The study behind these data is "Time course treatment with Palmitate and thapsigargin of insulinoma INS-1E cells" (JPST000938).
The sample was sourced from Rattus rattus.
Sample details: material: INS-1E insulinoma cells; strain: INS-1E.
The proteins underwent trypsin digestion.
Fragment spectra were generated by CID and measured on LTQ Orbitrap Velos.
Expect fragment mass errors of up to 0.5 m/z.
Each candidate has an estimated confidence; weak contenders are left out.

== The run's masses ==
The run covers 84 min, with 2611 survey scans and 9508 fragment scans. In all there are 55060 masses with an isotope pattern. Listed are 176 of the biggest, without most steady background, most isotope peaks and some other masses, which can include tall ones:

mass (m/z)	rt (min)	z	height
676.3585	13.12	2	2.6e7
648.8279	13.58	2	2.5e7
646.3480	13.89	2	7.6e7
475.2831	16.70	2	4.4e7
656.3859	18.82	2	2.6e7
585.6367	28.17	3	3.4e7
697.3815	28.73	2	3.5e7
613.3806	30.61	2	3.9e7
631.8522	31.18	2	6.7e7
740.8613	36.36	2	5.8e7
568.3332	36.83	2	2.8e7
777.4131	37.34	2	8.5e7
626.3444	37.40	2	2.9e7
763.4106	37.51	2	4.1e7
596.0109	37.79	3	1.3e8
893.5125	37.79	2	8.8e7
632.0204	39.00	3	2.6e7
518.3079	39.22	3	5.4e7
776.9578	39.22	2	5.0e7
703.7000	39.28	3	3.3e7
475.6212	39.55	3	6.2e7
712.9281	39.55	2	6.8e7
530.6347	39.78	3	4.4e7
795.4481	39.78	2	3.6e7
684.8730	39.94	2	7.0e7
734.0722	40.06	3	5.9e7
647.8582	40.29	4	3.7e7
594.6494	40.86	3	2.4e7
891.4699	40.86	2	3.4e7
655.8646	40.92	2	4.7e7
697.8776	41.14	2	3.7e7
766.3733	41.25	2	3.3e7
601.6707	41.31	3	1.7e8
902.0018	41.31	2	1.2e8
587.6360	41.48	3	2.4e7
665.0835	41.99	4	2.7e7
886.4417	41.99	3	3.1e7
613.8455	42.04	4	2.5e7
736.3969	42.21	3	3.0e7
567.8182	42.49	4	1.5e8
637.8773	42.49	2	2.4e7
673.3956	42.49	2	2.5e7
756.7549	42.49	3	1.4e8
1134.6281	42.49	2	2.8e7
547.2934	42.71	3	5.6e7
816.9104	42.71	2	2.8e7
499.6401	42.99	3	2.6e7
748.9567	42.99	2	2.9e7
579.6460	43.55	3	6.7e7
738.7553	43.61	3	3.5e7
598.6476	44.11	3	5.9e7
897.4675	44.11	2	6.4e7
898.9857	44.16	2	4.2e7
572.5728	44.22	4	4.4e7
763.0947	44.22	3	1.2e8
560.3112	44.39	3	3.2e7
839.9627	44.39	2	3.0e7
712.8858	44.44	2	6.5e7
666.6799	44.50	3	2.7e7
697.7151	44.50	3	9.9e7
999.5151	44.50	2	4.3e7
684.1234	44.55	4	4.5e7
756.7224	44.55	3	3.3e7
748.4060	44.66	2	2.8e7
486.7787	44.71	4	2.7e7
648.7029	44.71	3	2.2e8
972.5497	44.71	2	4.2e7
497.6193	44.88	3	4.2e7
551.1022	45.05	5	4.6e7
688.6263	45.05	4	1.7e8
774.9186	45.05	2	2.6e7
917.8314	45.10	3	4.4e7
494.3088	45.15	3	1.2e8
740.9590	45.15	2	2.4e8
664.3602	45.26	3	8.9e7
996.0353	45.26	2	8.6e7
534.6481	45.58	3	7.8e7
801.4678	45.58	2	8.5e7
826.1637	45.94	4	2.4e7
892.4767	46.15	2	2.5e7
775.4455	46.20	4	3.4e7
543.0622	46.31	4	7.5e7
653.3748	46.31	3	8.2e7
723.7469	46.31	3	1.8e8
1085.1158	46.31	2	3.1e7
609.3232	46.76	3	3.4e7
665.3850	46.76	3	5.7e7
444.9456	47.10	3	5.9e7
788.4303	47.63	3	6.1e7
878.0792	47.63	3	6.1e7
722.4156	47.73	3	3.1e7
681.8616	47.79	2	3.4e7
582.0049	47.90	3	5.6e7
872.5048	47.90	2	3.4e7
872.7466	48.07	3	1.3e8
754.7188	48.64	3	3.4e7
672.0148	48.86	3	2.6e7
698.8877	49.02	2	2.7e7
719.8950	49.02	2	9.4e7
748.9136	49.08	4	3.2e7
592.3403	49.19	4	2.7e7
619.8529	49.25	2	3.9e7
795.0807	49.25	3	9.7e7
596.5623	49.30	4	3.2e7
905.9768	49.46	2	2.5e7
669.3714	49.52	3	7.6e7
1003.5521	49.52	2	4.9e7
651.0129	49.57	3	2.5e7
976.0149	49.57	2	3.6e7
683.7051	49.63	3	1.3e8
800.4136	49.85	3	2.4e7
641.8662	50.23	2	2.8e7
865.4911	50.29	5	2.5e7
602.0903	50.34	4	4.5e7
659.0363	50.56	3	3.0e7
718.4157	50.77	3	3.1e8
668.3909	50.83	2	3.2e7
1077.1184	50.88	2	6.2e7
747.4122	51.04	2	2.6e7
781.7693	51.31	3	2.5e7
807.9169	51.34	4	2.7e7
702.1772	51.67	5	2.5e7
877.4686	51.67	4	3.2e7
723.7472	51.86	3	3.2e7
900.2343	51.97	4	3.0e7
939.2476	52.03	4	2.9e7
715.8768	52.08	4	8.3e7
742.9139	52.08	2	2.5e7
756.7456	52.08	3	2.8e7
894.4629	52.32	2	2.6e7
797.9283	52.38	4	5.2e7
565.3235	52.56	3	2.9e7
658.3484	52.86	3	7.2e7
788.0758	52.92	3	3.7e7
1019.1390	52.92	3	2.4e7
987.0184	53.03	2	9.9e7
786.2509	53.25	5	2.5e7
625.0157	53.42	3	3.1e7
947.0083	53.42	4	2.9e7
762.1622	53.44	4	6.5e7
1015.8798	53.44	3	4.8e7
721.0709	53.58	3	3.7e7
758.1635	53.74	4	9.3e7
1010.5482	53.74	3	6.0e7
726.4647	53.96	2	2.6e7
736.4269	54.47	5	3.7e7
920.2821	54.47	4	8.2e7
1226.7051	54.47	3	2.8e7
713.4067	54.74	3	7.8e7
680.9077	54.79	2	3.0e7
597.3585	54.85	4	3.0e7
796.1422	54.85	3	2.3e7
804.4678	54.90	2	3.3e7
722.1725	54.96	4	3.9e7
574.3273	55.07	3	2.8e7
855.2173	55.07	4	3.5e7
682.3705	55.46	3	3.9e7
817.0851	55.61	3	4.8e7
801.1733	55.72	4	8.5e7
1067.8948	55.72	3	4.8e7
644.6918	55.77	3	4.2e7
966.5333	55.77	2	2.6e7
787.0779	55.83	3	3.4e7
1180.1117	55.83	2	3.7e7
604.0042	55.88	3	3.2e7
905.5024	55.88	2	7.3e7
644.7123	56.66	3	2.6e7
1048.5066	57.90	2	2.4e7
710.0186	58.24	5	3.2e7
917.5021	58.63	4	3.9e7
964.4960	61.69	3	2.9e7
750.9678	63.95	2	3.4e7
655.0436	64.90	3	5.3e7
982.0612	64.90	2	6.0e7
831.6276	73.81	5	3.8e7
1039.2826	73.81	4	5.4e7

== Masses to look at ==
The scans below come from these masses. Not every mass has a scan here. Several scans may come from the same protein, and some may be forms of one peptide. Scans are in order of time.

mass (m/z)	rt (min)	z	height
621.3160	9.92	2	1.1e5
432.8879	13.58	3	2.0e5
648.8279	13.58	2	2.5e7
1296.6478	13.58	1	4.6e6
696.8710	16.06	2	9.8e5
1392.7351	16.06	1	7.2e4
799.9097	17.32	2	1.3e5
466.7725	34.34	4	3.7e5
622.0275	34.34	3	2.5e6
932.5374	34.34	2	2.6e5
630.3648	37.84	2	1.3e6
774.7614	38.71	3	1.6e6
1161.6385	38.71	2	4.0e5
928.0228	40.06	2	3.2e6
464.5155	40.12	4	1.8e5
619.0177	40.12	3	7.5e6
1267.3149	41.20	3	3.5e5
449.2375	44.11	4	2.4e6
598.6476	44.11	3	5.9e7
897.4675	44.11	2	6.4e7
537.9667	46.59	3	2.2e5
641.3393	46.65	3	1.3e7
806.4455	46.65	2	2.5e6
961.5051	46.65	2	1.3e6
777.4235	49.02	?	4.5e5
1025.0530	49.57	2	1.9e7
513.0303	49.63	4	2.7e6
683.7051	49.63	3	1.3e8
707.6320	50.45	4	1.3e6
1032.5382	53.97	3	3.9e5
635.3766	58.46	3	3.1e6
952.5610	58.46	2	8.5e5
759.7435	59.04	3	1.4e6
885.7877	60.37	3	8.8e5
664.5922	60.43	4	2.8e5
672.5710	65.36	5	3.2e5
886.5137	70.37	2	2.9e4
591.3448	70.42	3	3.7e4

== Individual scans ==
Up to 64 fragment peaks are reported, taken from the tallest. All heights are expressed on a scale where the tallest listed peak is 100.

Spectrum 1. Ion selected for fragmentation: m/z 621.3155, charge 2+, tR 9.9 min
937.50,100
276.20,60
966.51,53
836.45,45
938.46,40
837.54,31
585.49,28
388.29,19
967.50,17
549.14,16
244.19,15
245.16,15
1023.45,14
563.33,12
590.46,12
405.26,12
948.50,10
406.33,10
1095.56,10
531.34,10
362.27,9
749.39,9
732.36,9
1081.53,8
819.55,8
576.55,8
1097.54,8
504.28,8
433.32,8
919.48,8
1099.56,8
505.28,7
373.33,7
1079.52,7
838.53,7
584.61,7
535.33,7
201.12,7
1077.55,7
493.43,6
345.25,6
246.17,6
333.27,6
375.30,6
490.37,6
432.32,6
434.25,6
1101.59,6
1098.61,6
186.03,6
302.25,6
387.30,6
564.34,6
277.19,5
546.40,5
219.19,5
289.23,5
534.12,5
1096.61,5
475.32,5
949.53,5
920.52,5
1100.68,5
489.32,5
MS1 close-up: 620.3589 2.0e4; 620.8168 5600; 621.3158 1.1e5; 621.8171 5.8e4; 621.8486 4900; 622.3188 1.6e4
Sequences that fit:
* (itraq8)-TSQSEETR	strong
Fragment assignments:
  276.20 y2
  405.26 y3
  749.39 y6
  375.30 y6++
  836.45 y7
  406.33 b1
  493.43 b2
  966.51 b6
  387.30 y3-H2O
  388.29 y3-NH3
  732.36 y6-NH3
  475.32 b2-H2O
  819.55 b5-H2O
  948.50 b6-H2O
  967.50 b6 isotope

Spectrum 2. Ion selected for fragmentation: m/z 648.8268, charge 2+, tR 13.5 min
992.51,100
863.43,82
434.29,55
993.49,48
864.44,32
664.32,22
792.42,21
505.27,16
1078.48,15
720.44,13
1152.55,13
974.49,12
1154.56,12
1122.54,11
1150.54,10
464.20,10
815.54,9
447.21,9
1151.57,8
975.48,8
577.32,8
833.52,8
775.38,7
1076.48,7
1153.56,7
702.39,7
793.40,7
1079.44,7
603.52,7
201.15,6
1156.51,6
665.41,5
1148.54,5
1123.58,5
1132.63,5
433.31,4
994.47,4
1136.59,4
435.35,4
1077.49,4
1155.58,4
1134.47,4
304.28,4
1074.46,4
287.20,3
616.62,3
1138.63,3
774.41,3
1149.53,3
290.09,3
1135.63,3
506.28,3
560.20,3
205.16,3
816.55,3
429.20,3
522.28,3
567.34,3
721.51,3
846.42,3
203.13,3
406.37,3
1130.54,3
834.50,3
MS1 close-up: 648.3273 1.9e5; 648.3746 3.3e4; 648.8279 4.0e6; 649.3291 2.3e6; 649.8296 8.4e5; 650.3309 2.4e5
Sequences that fit:
* (itraq8)-EAQSIC(cam)ER	very strong
Fragment assignments:
  304.28 y2
  464.20 y3
  577.32 y4
  664.32 y5
  792.42 y6
  863.43 y7
  434.29 b1
  505.27 b2
  720.44 b4
  833.52 b5
  1122.54 b7
  287.20 y2-NH3
  447.21 y3-NH3
  560.20 y4-NH3
  774.41 y6-H2O
  775.38 y6-NH3
  846.42 y7-NH3
  702.39 b4-H2O
  815.54 b5-H2O
  406.37 a1
  435.35 b1 isotope
  506.28 b2 isotope
  665.41 y5 isotope
  721.51 b4 isotope
  793.40 y6 isotope
  834.50 b5 isotope
  864.44 y7 isotope
  1123.58 b7 isotope

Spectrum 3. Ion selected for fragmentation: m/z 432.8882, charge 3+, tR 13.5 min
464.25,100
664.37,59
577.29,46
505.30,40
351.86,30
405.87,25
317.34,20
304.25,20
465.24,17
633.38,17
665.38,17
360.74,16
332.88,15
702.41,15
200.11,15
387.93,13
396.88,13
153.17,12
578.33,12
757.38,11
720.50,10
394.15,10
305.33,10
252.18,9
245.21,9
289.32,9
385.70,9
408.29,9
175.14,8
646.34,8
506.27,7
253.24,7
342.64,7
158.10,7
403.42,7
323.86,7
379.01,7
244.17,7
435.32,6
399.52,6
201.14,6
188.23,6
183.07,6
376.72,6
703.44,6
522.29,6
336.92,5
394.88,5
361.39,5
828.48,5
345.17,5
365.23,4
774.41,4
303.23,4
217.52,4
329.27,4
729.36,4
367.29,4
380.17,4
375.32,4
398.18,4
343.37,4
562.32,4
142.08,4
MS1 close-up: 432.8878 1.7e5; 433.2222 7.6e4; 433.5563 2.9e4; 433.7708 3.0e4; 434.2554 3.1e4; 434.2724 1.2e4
Same neutral mass as scan 2, at another charge and at about the same time. The peaks in common include scan 2's b2, b4, y2, y3, y4 and y5.
Sequences that fit:
* (itraq8)-EAQSIC(cam)ER	very strong
Fragment assignments:
  175.14 y1
  304.25 y2
  464.25 y3
  577.29 y4
  289.32 y4++
  664.37 y5
  332.88 y5++
  396.88 y6++
  505.30 b2
  633.38 b3
  317.34 b3++
  720.50 b4
  360.74 b4++
  158.10 y1-NH3
  646.34 y5-H2O
  774.41 y6-H2O
  387.93 y6-H2O++
  702.41 b4-H2O
  351.86 b4-H2O++
  408.29 b5-H2O++
  465.24 y3 isotope
  506.27 b2 isotope
  578.33 y4 isotope
  665.38 y5 isotope

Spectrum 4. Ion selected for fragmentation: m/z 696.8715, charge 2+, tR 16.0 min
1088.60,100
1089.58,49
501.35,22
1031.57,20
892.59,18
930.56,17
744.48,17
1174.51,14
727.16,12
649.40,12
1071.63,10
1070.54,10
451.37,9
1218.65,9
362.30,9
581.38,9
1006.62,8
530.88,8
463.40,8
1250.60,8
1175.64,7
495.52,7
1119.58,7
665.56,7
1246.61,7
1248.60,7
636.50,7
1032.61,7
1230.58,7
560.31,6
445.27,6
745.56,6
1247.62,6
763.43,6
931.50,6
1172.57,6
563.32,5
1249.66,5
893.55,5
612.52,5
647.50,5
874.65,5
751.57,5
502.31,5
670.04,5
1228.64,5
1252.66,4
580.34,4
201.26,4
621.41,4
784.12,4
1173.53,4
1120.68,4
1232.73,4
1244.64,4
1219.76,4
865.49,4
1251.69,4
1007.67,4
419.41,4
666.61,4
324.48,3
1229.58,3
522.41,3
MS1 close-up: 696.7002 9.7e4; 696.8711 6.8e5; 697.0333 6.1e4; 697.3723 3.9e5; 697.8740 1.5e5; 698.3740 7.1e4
Sequences that fit:
* (itraq8)-GTGENENLVR	very strong
Fragment assignments:
  501.35 y4
  744.48 y6
  930.56 y8
  1031.57 y9
  362.30 b1
  463.40 b2
  649.40 b4
  763.43 b5
  892.59 b6
  1006.62 b7
  1119.58 b8
  1218.65 b9
  445.27 b2-H2O
  621.41 a4
  893.55 b6 isotope
  931.50 y8 isotope
  1007.67 b7 isotope
  1032.61 y9 isotope
  1120.68 b8 isotope
  1219.76 b9 isotope

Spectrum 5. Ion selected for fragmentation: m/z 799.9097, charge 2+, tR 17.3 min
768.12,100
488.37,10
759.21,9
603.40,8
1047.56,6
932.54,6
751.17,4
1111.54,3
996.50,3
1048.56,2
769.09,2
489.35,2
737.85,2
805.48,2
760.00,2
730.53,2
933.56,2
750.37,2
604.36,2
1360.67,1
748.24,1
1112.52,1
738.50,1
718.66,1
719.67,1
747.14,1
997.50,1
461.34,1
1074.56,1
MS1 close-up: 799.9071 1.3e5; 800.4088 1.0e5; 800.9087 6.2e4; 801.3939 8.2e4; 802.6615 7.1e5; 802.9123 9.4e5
Sequences that fit:
* (itraq8)-RM(ox)GESDDSILR	strong
Fragment assignments:
  488.37 y4
  603.40 y5
  996.50 b6
  1111.54 b7
  489.35 y4 isotope
  604.36 y5 isotope
  997.50 b6 isotope
  1112.52 b7 isotope

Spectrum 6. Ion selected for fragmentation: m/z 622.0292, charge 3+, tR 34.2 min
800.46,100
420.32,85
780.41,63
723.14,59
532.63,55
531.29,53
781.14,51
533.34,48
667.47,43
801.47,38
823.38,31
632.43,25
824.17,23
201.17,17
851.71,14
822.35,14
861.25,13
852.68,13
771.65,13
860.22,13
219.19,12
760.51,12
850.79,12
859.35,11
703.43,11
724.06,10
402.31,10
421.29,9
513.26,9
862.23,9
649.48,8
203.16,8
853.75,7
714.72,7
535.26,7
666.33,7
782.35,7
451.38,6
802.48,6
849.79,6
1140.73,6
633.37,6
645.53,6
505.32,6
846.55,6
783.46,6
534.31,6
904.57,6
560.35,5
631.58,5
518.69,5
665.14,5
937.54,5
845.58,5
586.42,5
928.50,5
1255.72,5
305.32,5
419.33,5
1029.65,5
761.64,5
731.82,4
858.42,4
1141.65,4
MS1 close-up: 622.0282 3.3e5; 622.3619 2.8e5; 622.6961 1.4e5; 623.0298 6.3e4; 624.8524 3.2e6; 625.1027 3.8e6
Sequences that fit:
* (itraq8)-DLVK(itraq8)PGDENLR	very strong
Fragment assignments:
  402.31 y3
  531.29 y4
  703.43 y6
  800.46 y7
  666.33 y9++
  723.14 y10++
  420.32 b1
  533.34 b2
  632.43 b3
  667.47 b7++
  845.58 b10++
  513.26 y4-H2O
  505.32 a2
  421.29 b1 isotope
  534.31 b2 isotope
  633.37 b3 isotope
  801.47 y7 isotope

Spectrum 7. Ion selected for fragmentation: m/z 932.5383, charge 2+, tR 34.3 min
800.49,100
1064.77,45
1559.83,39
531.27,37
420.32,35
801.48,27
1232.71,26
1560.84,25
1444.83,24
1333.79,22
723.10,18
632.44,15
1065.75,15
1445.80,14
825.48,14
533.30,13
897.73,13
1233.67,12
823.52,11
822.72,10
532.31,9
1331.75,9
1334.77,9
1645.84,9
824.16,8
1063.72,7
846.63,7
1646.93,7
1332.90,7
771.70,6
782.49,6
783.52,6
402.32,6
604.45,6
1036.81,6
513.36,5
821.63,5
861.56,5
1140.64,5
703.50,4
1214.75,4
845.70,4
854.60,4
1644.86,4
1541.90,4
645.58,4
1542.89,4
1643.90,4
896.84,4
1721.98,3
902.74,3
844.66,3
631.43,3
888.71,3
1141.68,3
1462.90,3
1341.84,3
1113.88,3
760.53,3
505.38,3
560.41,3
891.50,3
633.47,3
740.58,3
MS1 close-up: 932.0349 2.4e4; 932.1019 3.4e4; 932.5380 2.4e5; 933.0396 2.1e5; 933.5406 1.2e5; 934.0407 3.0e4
Same neutral mass as scan 6, in a different charge state and at about the same time. The peaks in common include that scan's b1, b2, b3, y3, y4, y7 and y10++.
Sequences that fit:
* (itraq8)-DLVK(itraq8)PGDENLR	very strong
Fragment assignments:
  402.32 y3
  531.27 y4
  800.49 y7
  1232.71 y8
  1331.75 y9
  1444.83 y10
  723.10 y10++
  420.32 b1
  533.30 b2
  632.44 b3
  1064.77 b4
  1333.79 b7
  1462.90 b8
  513.36 y4-H2O
  782.49 y7-H2O
  1214.75 y8-H2O
  1559.83 b9-NH3
  505.38 a2
  604.45 a3
  1036.81 a4
  532.31 y4 isotope
  633.47 b3 isotope
  801.48 y7 isotope
  1065.75 b4 isotope
  1233.67 y8 isotope
  1332.90 y9 isotope
  1334.77 b7 isotope
  1560.84 b9-NH3 isotope

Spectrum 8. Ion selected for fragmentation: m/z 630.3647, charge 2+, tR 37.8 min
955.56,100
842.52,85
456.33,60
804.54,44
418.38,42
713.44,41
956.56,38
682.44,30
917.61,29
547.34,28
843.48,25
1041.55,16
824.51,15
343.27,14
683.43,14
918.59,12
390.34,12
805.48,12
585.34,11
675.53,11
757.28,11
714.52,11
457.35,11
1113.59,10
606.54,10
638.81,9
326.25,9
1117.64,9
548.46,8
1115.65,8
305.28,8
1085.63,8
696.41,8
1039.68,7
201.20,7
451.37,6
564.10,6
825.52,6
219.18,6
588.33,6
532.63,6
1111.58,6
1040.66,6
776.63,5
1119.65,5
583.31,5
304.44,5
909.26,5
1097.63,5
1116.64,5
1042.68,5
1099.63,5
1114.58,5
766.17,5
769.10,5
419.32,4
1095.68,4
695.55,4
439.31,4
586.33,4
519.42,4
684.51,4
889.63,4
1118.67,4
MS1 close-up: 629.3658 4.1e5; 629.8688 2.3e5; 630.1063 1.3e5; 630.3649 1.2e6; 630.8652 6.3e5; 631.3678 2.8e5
Sequences that fit:
* (itraq8)-IEQELPAR	very strong
Fragment assignments:
  343.27 y3
  456.33 y4
  585.34 y5
  713.44 y6
  842.52 y7
  418.38 b1
  547.34 b2
  675.53 b3
  804.54 b4
  917.61 b5
  1085.63 b7
  326.25 y3-NH3
  439.31 y4-NH3
  695.55 y6-H2O
  696.41 y6-NH3
  824.51 y7-H2O
  390.34 a1
  519.42 a2
  889.63 a5
  419.32 b1 isotope
  457.35 y4 isotope
  548.46 b2 isotope
  586.33 y5 isotope
  714.52 y6 isotope
  805.48 b4 isotope
  843.48 y7 isotope
  918.59 b5 isotope

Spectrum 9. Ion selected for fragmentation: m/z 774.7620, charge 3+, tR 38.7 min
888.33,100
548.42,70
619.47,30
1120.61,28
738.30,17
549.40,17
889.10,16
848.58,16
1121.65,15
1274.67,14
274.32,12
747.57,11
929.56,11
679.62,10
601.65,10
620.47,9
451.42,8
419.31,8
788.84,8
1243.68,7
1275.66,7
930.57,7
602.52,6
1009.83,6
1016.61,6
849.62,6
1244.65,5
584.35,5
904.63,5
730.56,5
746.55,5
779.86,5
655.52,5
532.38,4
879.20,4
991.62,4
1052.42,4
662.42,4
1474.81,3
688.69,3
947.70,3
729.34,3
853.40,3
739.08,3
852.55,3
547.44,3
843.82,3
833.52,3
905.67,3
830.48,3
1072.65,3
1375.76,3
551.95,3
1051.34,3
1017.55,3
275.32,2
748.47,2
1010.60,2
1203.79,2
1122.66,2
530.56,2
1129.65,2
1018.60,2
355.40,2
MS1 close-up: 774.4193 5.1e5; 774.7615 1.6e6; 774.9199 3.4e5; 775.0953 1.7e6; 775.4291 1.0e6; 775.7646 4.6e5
Sequences that fit:
* (itraq8)-AEQLSASEPSAVTQAPK(itraq8)	very strong
Fragment assignments:
  451.42 y1
  548.42 y2
  619.47 y3
  747.57 y4
  848.58 y5
  947.70 y6
  746.55 b4
  833.52 b5
  904.63 b6
  991.62 b7
  1120.61 b8
  1375.76 b11
  1474.81 b12
  738.30 b12++
  852.55 b14++
  888.33 b15++
  730.56 y4-NH3
  830.48 y5-H2O
  929.56 y6-H2O
  551.95 b8-H2O++
  679.62 b11-H2O++
  549.40 y2 isotope
  620.47 y3 isotope
  748.47 y4 isotope
  849.62 y5 isotope
  905.67 b6 isotope
  1121.65 b8 isotope

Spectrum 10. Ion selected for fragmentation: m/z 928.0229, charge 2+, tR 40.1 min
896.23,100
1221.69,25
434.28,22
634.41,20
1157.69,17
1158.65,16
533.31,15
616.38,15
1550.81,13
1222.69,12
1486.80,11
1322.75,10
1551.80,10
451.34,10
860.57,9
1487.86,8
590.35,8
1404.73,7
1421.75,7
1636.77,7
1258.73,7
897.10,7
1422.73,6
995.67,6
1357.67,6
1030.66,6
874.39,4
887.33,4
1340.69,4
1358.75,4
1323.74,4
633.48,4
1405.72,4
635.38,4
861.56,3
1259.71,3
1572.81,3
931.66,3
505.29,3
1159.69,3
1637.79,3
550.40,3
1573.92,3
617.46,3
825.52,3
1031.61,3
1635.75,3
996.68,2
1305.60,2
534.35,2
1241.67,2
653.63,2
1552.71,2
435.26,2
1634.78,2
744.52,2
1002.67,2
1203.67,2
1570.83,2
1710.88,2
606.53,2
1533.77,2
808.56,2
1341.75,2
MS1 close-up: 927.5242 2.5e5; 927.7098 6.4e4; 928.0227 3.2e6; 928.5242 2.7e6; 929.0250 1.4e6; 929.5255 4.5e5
Sequences that fit:
* (itraq8)-EVTPEGLQM(ox)VK(itraq8)	very strong
Fragment assignments:
  451.34 y1
  550.40 y2
  825.52 y4
  995.67 y6
  1221.69 y8
  1322.75 y9
  1421.75 y10
  434.28 b1
  533.31 b2
  634.41 b3
  860.57 b5
  1030.66 b7
  1158.65 b8
  1305.60 b9
  1404.73 b10
  808.56 y4-NH3
  1203.67 y8-H2O
  616.38 b3-H2O
  505.29 a2
  1002.67 a7
  435.26 b1 isotope
  534.35 b2 isotope
  617.46 b3-H2O isotope
  635.38 b3 isotope
  861.56 b5 isotope
  996.68 y6 isotope
  1031.61 b7 isotope
  1159.69 b8 isotope
  1222.69 y8 isotope
  1323.74 y9 isotope
  1405.72 b10 isotope
  1422.73 y10 isotope

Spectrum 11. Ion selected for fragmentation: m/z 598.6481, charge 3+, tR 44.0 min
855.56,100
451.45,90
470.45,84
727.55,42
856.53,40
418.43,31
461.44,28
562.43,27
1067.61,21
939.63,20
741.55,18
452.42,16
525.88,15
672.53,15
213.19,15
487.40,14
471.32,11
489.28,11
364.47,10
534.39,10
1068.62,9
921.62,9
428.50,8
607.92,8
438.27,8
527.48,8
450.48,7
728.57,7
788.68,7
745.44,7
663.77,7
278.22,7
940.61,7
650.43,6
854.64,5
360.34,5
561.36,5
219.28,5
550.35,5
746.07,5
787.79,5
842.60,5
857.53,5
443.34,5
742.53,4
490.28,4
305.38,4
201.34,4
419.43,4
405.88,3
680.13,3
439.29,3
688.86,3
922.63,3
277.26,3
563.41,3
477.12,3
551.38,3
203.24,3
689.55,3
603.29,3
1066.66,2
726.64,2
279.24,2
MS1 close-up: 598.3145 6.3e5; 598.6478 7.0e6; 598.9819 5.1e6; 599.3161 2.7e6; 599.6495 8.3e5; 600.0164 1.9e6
Sequences that fit:
* (itraq8)-LC(cam)YNPDFEK(itraq8)	very strong
Fragment assignments:
  451.45 y1
  727.55 y3
  364.47 y3++
  842.60 y4
  939.63 y5
  470.45 y5++
  527.48 y6++
  688.86 y8++
  418.43 b1
  741.55 b3
  855.56 b4
  428.50 b4++
  1067.61 b6
  534.39 b6++
  607.92 b7++
  672.53 b8++
  562.43 y2-H2O
  921.62 y5-H2O
  461.44 y5-H2O++
  550.35 a2
  452.42 y1 isotope
  728.57 y3 isotope
  742.53 b3 isotope
  856.53 b4 isotope
  940.61 y5 isotope
  1068.62 b6 isotope

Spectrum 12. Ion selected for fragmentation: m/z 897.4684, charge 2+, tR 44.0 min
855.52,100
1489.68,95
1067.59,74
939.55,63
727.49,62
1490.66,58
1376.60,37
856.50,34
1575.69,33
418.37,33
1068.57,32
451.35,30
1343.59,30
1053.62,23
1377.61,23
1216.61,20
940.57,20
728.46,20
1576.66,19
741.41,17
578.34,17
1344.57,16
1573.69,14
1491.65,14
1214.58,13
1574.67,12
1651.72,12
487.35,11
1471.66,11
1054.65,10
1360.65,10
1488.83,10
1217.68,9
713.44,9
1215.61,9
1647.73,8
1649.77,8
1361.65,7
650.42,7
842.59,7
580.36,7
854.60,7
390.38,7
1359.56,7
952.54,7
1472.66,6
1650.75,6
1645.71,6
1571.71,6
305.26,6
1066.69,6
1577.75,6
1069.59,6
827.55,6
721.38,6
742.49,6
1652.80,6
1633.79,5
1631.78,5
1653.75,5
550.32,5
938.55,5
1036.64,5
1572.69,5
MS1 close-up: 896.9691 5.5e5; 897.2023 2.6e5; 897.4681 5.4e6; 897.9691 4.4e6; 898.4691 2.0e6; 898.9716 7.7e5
The same neutral mass as scan 11, in a different charge state and at about the same time. Shared peaks include that scan's b1, b3, b4, b6, y1, y3, y4 and y5.
Sequences that fit:
* (itraq8)-LC(cam)YNPDFEK(itraq8)	very strong
Fragment assignments:
  451.35 y1
  580.36 y2
  727.49 y3
  842.59 y4
  939.55 y5
  1053.62 y6
  1216.61 y7
  1376.60 y8
  418.37 b1
  578.34 b2
  741.41 b3
  855.52 b4
  952.54 b5
  1067.59 b6
  1214.58 b7
  1343.59 b8
  1036.64 y6-NH3
  1359.56 y8-NH3
  390.38 a1
  550.32 a2
  713.44 a3
  827.55 a4
  728.46 y3 isotope
  742.49 b3 isotope
  856.50 b4 isotope
  940.57 y5 isotope
  1054.65 y6 isotope
  1068.57 b6 isotope
  1215.61 b7 isotope
  1217.68 y7 isotope
  1344.57 b8 isotope
  1377.61 y8 isotope

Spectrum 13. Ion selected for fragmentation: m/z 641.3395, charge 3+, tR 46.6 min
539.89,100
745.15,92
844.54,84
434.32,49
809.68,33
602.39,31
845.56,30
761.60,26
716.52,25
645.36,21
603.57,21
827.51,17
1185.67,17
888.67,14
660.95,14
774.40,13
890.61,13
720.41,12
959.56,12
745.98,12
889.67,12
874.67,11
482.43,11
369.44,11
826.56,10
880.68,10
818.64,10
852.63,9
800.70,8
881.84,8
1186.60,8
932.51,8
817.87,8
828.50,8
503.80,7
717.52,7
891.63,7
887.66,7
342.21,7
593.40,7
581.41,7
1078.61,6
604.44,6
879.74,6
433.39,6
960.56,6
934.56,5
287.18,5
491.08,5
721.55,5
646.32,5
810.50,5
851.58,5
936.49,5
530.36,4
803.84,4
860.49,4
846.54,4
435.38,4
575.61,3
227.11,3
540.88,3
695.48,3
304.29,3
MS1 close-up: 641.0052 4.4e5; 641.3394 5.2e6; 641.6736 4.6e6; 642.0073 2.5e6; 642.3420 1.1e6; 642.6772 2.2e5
Sequences that fit:
* (itraq8)-EFRPEDQPW(diox)LLR	strong
Fragment assignments:
  716.52 y5
  844.54 y6
  959.56 y7
  1185.67 y9
  593.40 y9++
  745.15 y11++
  434.32 b1
  581.41 b2
  369.44 b3++
  482.43 b5++
  1078.61 b6
  539.89 b6++
  761.60 b9++
  874.67 b11++
  602.39 y4-NH3
  827.51 y6-NH3
  720.41 b3-NH3
  435.38 b1 isotope
  717.52 y5 isotope
  721.55 b3-NH3 isotope
  828.50 y6-NH3 isotope
  845.56 y6 isotope
  960.56 y7 isotope
  1186.60 y9 isotope

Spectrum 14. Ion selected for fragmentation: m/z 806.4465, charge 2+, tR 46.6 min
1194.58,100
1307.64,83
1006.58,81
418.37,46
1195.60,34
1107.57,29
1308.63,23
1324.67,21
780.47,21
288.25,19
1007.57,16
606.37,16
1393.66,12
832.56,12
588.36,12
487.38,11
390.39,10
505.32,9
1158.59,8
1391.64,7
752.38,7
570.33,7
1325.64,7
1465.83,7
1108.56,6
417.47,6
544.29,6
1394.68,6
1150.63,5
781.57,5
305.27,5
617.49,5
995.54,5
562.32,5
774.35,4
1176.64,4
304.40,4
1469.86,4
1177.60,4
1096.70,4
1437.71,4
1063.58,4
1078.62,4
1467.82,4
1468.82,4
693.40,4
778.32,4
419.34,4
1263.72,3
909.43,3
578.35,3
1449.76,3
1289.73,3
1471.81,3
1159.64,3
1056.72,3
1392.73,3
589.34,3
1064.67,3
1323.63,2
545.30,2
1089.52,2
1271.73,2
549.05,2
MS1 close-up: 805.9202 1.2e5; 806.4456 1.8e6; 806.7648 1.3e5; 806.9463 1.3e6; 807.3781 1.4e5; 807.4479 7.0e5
Sequences that fit:
* (itraq8)-LSTPEYTVELR	very strong
Fragment assignments:
  288.25 y2
  617.49 y5
  780.47 y6
  909.43 y7
  1006.58 y8
  1107.57 y9
  1194.58 y10
  418.37 b1
  505.32 b2
  606.37 b3
  832.56 b5
  995.54 b6
  1096.70 b7
  1324.67 b9
  1437.71 b10
  1089.52 y9-H2O
  1176.64 y10-H2O
  487.38 b2-H2O
  588.36 b3-H2O
  1078.62 b7-H2O
  390.39 a1
  578.35 a3
  419.34 b1 isotope
  589.34 b3-H2O isotope
  781.57 y6 isotope
  1007.57 y8 isotope
  1108.56 y9 isotope
  1325.64 b9 isotope

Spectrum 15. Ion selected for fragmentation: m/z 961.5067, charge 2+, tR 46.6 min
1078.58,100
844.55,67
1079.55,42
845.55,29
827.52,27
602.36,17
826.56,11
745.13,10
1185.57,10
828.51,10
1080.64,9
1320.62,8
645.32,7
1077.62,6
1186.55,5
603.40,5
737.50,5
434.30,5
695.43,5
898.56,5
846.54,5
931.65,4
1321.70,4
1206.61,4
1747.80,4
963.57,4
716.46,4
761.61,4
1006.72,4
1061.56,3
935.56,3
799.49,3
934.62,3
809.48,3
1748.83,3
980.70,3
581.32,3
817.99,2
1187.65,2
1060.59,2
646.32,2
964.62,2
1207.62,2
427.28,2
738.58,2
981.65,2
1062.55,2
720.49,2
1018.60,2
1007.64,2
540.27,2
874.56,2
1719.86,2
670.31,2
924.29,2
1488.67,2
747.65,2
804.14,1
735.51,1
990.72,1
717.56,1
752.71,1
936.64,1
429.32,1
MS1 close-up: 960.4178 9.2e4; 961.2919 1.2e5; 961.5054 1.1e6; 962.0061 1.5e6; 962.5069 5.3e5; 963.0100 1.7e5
Same neutral mass as scan 13, at another charge and at about the same time. Shared peaks include that scan's b1, b2, b6, y5, y6, y9 and y11++.
Sequences that fit:
* (itraq8)-EFRPEDQPW(diox)LLR	strong
Fragment assignments:
  716.46 y5
  844.55 y6
  1185.57 y9
  745.13 y11++
  434.30 b1
  581.32 b2
  737.50 b3
  963.57 b5
  1078.58 b6
  1206.61 b7
  817.99 b10++
  1747.80 b11
  602.36 y4-NH3
  826.56 y6-H2O
  827.52 y6-NH3
  1060.59 b6-H2O
  1061.56 b6-NH3
  935.56 a5
  603.40 y4-NH3 isotope
  717.56 y5 isotope
  738.58 b3 isotope
  828.51 y6-NH3 isotope
  845.55 y6 isotope
  964.62 b5 isotope
  1062.55 b6-NH3 isotope
  1079.55 b6 isotope
  1186.55 y9 isotope
  1207.62 b7 isotope
  1748.83 b11 isotope

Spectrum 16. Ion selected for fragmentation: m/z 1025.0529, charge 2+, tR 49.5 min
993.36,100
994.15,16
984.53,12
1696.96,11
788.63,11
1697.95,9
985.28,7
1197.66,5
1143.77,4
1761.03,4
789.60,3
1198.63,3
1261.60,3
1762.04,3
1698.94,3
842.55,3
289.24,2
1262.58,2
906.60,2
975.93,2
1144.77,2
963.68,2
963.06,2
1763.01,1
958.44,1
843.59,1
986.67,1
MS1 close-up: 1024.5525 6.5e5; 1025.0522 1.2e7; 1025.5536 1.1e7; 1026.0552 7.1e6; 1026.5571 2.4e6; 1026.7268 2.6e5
Sequences that fit:
* (itraq8)-IRVDILENQLM(ox)DNR	weak
Fragment assignments:
  289.24 y2
  1261.60 y10
  788.63 b4
  1143.77 b7
  1761.03 b12
  789.60 b4 isotope
  1144.77 b7 isotope
  1262.58 y10 isotope
  1762.04 b12 isotope

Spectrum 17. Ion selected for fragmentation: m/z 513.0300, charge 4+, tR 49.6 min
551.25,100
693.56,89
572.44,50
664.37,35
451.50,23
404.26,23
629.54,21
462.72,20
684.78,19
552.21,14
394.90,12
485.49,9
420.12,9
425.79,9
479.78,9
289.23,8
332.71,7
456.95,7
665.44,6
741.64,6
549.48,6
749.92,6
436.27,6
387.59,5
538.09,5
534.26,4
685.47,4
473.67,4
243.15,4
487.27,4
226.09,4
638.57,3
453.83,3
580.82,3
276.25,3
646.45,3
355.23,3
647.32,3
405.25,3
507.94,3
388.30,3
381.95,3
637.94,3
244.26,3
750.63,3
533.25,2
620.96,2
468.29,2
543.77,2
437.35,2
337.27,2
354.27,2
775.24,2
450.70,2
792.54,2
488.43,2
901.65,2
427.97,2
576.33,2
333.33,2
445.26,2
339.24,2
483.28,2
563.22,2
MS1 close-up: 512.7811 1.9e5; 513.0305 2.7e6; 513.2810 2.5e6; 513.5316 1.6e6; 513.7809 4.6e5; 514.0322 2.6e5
Sequences that fit:
* (itraq8)-IRVDILENQLM(ox)DNR	very strong
Fragment assignments:
  289.23 y2
  404.26 y3
  551.25 y4
  664.37 y5
  453.83 y7++
  394.90 b4++
  451.50 b5++
  572.44 b7++
  629.54 b8++
  693.56 b9++
  533.25 y4-H2O
  534.26 y4-NH3
  405.25 y3 isotope
  552.21 y4 isotope
  665.44 y5 isotope

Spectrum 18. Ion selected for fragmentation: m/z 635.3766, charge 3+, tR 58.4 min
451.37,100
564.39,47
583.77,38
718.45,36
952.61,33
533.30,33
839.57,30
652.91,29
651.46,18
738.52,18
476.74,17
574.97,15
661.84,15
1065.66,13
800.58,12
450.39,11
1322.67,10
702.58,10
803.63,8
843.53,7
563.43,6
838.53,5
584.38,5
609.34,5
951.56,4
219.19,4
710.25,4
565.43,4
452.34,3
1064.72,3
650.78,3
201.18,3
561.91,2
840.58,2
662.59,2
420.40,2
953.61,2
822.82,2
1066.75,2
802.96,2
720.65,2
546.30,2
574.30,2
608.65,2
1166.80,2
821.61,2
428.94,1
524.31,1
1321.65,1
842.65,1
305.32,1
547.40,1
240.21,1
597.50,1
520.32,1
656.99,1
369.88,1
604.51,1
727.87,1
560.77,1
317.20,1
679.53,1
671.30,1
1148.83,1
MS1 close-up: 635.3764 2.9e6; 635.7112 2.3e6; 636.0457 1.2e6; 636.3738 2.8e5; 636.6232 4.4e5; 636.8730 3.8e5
Sequences that fit:
* (itraq8)-EYIEIITSSIK(itraq8)	very strong
Fragment assignments:
  451.37 y1
  564.39 y2
  651.46 y3
  738.52 y4
  839.57 y5
  583.77 b7++
  574.97 b7-H2O++
  1322.67 b9-H2O
  661.84 b9-H2O++
  718.45 b10-H2O++
  476.74 b5++ or y6++
  533.30 y7++ or b6++
  952.61 y6 or b5
  1065.66 b6 or y7
  452.34 y1 isotope
  565.43 y2 isotope
  840.58 y5 isotope

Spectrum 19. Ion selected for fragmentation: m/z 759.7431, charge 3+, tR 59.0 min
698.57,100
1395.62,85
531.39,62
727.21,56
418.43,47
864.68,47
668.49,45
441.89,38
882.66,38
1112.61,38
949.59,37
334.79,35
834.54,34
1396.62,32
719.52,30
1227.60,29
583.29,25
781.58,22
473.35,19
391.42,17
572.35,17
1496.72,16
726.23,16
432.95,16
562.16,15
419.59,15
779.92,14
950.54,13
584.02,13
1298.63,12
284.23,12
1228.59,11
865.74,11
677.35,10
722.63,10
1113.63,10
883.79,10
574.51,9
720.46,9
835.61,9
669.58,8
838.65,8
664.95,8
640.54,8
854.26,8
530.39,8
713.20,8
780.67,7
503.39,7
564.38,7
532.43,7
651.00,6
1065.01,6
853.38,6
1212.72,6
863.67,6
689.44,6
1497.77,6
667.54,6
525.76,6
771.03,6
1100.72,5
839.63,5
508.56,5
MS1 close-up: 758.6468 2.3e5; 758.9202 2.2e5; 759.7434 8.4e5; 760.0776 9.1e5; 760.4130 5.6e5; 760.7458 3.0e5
Sequences that fit:
* (itraq8)-LIHLTPADYDDFVNAIR	very strong
Fragment assignments:
  473.35 y4
  572.35 y5
  719.52 y6
  834.54 y7
  949.59 y8
  1112.61 y9
  1227.60 y10
  1298.63 y11
  1395.62 y12
  698.57 y12++
  1496.72 y13
  418.43 b1
  531.39 b2
  668.49 b3
  334.79 b3++
  781.58 b4
  391.42 b4++
  882.66 b5
  441.89 b5++
  525.76 b7++
  664.95 b9++
  722.63 b10++
  779.92 b11++
  853.38 b12++
  689.44 y12-H2O++
  864.68 b5-H2O
  574.51 b8-H2O++
  771.03 b11-H2O++
  503.39 a2
  640.54 a3
  583.29 y15+++ or b8++
  419.59 b1 isotope
  532.43 b2 isotope
  669.58 b3 isotope
  720.46 y6 isotope
  835.61 y7 isotope
  865.74 b5-H2O isotope
  883.79 b5 isotope
  950.54 y8 isotope
  1113.63 y9 isotope
  1228.59 y10 isotope
  1396.62 y12 isotope
  1497.77 y13 isotope

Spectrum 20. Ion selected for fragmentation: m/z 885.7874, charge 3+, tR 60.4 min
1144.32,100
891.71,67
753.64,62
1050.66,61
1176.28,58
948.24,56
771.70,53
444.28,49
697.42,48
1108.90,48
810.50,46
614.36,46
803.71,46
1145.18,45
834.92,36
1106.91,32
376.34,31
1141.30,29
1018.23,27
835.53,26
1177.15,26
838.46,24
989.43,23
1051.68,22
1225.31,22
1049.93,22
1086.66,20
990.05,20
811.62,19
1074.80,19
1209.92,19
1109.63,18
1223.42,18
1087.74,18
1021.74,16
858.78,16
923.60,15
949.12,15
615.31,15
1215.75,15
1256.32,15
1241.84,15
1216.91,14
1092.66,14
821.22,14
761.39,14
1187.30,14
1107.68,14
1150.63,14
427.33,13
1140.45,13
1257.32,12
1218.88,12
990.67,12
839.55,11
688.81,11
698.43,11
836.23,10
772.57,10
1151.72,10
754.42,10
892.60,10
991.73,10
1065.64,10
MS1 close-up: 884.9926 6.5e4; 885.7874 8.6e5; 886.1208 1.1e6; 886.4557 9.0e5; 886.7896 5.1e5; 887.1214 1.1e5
Sequences that fit:
* (itraq8)-ASFNNPDRAVEYLLM(ox)GIPGDR	very strong
Fragment assignments:
  444.28 y4
  614.36 y6
  761.39 y7
  1150.63 y10
  803.71 y14++
  376.34 b1
  838.46 b5
  753.64 b11++
  834.92 b12++
  891.71 b13++
  948.24 b14++
  1021.74 b15++
  1106.91 b17++
  810.50 a5
  615.31 y6 isotope
  839.55 b5 isotope
  1151.72 y10 isotope

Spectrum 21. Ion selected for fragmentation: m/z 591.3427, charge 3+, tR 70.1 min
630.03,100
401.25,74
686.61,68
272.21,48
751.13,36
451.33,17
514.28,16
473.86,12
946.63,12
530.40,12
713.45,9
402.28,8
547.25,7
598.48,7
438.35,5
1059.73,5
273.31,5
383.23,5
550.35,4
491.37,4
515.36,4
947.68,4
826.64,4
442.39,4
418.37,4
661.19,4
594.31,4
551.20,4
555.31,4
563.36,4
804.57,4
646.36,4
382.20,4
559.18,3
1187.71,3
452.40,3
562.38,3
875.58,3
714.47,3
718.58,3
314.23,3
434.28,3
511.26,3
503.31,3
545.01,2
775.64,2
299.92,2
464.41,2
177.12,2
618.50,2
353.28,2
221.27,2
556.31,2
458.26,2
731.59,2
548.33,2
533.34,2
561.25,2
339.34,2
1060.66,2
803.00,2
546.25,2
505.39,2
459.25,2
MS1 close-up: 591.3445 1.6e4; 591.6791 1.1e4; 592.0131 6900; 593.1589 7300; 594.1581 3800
Sequences that fit:
* (itraq8)-LSGLEAALQALEPR	very strong
Fragment assignments:
  272.21 y2
  401.25 y3
  514.28 y4
  713.45 y6
  826.64 y7
  418.37 b1
  505.39 b2
  562.38 b3
  804.57 b5
  875.58 b6
  946.63 b7
  473.86 b7++
  1059.73 b8
  530.40 b8++
  1187.71 b9
  630.03 b10++
  686.61 b11++
  751.13 b12++
  383.23 y3-H2O
  402.28 y3 isotope
  515.36 y4 isotope
  714.47 y6 isotope
  947.68 b7 isotope
  1060.66 b8 isotope

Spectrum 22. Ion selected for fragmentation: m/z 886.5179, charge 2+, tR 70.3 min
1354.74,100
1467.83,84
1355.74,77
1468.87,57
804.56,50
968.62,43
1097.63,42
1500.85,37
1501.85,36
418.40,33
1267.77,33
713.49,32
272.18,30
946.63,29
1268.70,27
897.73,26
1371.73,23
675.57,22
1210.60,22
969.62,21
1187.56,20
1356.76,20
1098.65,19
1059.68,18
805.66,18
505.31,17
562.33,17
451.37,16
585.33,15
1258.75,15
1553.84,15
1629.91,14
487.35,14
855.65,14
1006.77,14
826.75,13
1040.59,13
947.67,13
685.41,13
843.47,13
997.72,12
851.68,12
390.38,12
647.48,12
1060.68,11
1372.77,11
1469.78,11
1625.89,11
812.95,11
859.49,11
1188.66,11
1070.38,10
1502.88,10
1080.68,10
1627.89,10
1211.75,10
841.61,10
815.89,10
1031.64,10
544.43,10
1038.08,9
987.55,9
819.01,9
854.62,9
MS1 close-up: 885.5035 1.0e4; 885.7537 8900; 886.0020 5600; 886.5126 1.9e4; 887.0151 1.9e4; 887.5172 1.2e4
Same neutral mass as scan 21, at another charge and at about the same time. Recurring here: that scan's b1, b2, b3, b5, b7, b8, y2 and y6.
Sequences that fit:
* (itraq8)-LSGLEAALQALEPR	strong
Fragment assignments:
  272.18 y2
  585.33 y5
  713.49 y6
  968.62 y9
  1097.63 y10
  1210.60 y11
  1267.77 y12
  1354.74 y13
  418.40 b1
  505.31 b2
  562.33 b3
  675.57 b4
  804.56 b5
  946.63 b7
  1059.68 b8
  1258.75 b10
  1371.73 b11
  1500.85 b12
  487.35 b2-H2O
  544.43 b3-H2O
  390.38 a1
  647.48 a4
  805.66 b5 isotope
  947.67 b7 isotope
  969.62 y9 isotope
  1060.68 b8 isotope
  1098.65 y10 isotope
  1211.75 y11 isotope
  1268.70 y12 isotope
  1355.74 y13 isotope
  1372.77 b11 isotope
  1501.85 b12 isotope

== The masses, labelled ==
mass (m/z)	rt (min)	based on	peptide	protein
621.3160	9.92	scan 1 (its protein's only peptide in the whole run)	(itraq8)-TSQSEETR	Camk2b (or a close relative) (rests on one peptide)
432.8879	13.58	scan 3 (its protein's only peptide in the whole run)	(itraq8)-EAQSIC(cam)ER	Ap1b1 (or a close relative) (rests on one peptide)
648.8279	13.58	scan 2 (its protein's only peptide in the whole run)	(itraq8)-EAQSIC(cam)ER	Ap1b1 (or a close relative) (rests on one peptide)
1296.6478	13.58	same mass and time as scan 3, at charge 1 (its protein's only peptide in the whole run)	(itraq8)-EAQSIC(cam)ER	Ap1b1 (or a close relative) (rests on one peptide)
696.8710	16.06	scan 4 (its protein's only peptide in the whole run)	(itraq8)-GTGENENLVR	Phf14 (rests on one peptide)
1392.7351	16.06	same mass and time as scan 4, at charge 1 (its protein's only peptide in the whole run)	(itraq8)-GTGENENLVR	Phf14 (rests on one peptide)
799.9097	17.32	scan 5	(itraq8)-RM(ox)GESDDSILR	Rps21
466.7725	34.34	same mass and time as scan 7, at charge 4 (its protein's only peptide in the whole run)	(itraq8)-DLVK(itraq8)PGDENLR	Gripap1 (rests on one peptide)
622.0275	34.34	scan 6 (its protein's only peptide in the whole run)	(itraq8)-DLVK(itraq8)PGDENLR	Gripap1 (rests on one peptide)
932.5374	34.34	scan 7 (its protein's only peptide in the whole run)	(itraq8)-DLVK(itraq8)PGDENLR	Gripap1 (rests on one peptide)
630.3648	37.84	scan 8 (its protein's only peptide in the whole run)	(itraq8)-IEQELPAR	Nptxr (rests on one peptide)
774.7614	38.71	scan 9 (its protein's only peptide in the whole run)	(itraq8)-AEQLSASEPSAVTQAPK(itraq8)	Parg (rests on one peptide)
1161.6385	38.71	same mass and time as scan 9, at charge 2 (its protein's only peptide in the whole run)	(itraq8)-AEQLSASEPSAVTQAPK(itraq8)	Parg (rests on one peptide)
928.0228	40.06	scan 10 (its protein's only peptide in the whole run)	(itraq8)-EVTPEGLQM(ox)VK(itraq8)	Paics (rests on one peptide)
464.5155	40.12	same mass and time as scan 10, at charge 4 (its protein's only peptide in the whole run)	(itraq8)-EVTPEGLQM(ox)VK(itraq8)	Paics (rests on one peptide)
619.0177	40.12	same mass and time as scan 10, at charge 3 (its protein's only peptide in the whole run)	(itraq8)-EVTPEGLQM(ox)VK(itraq8)	Paics (rests on one peptide)
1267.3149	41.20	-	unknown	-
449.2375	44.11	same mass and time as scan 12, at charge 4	(itraq8)-LC(cam)YNPDFEK(itraq8)	Gstm7 (or a close relative)
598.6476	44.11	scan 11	(itraq8)-LC(cam)YNPDFEK(itraq8)	Gstm7 (or a close relative)
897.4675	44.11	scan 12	(itraq8)-LC(cam)YNPDFEK(itraq8)	Gstm7 (or a close relative)
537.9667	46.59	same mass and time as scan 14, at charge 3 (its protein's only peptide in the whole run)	(itraq8)-LSTPEYTVELR	Arhgap27 (rests on one peptide)
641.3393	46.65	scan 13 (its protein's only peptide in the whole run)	(itraq8)-EFRPEDQPW(diox)LLR	Gtf2f1 (rests on one peptide)
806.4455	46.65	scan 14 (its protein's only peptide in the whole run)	(itraq8)-LSTPEYTVELR	Arhgap27 (rests on one peptide)
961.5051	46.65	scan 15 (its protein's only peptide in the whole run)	(itraq8)-EFRPEDQPW(diox)LLR	Gtf2f1 (rests on one peptide)
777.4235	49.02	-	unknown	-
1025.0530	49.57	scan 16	(itraq8)-IRVDILENQLM(ox)DNR (uncertain)	Gstm7, if the peptide is right
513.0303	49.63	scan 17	(itraq8)-IRVDILENQLM(ox)DNR	Gstm7
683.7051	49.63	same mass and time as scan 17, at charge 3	(itraq8)-IRVDILENQLM(ox)DNR	Gstm7
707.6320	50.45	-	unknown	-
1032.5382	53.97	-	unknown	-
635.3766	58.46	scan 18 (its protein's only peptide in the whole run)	(itraq8)-EYIEIITSSIK(itraq8)	Brk1 (rests on one peptide)
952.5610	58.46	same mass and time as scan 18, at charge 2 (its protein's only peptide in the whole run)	(itraq8)-EYIEIITSSIK(itraq8)	Brk1 (rests on one peptide)
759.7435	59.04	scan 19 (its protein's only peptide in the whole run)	(itraq8)-LIHLTPADYDDFVNAIR	Zswim8 (rests on one peptide)
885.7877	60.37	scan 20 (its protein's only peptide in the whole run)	(itraq8)-ASFNNPDRAVEYLLM(ox)GIPGDR	Rad23b (rests on one peptide)
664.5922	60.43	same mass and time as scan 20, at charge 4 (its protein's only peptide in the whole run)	(itraq8)-ASFNNPDRAVEYLLM(ox)GIPGDR	Rad23b (rests on one peptide)
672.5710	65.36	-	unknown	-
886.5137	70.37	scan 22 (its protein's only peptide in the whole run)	(itraq8)-LSGLEAALQALEPR	Sptbn4 (rests on one peptide)
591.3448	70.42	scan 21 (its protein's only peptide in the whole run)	(itraq8)-LSGLEAALQALEPR	Sptbn4 (rests on one peptide)

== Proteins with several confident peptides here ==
- Scans 11, 12 and 17: 2 peptides of Glutathione S-transferase Mu 7 (Gstm7, P08009, Rattus norvegicus). These scans cover residues 95-108 and 114-122 of its 218 residues. 1 of the peptides could also come from a close relative. Scan 16 may belong here too.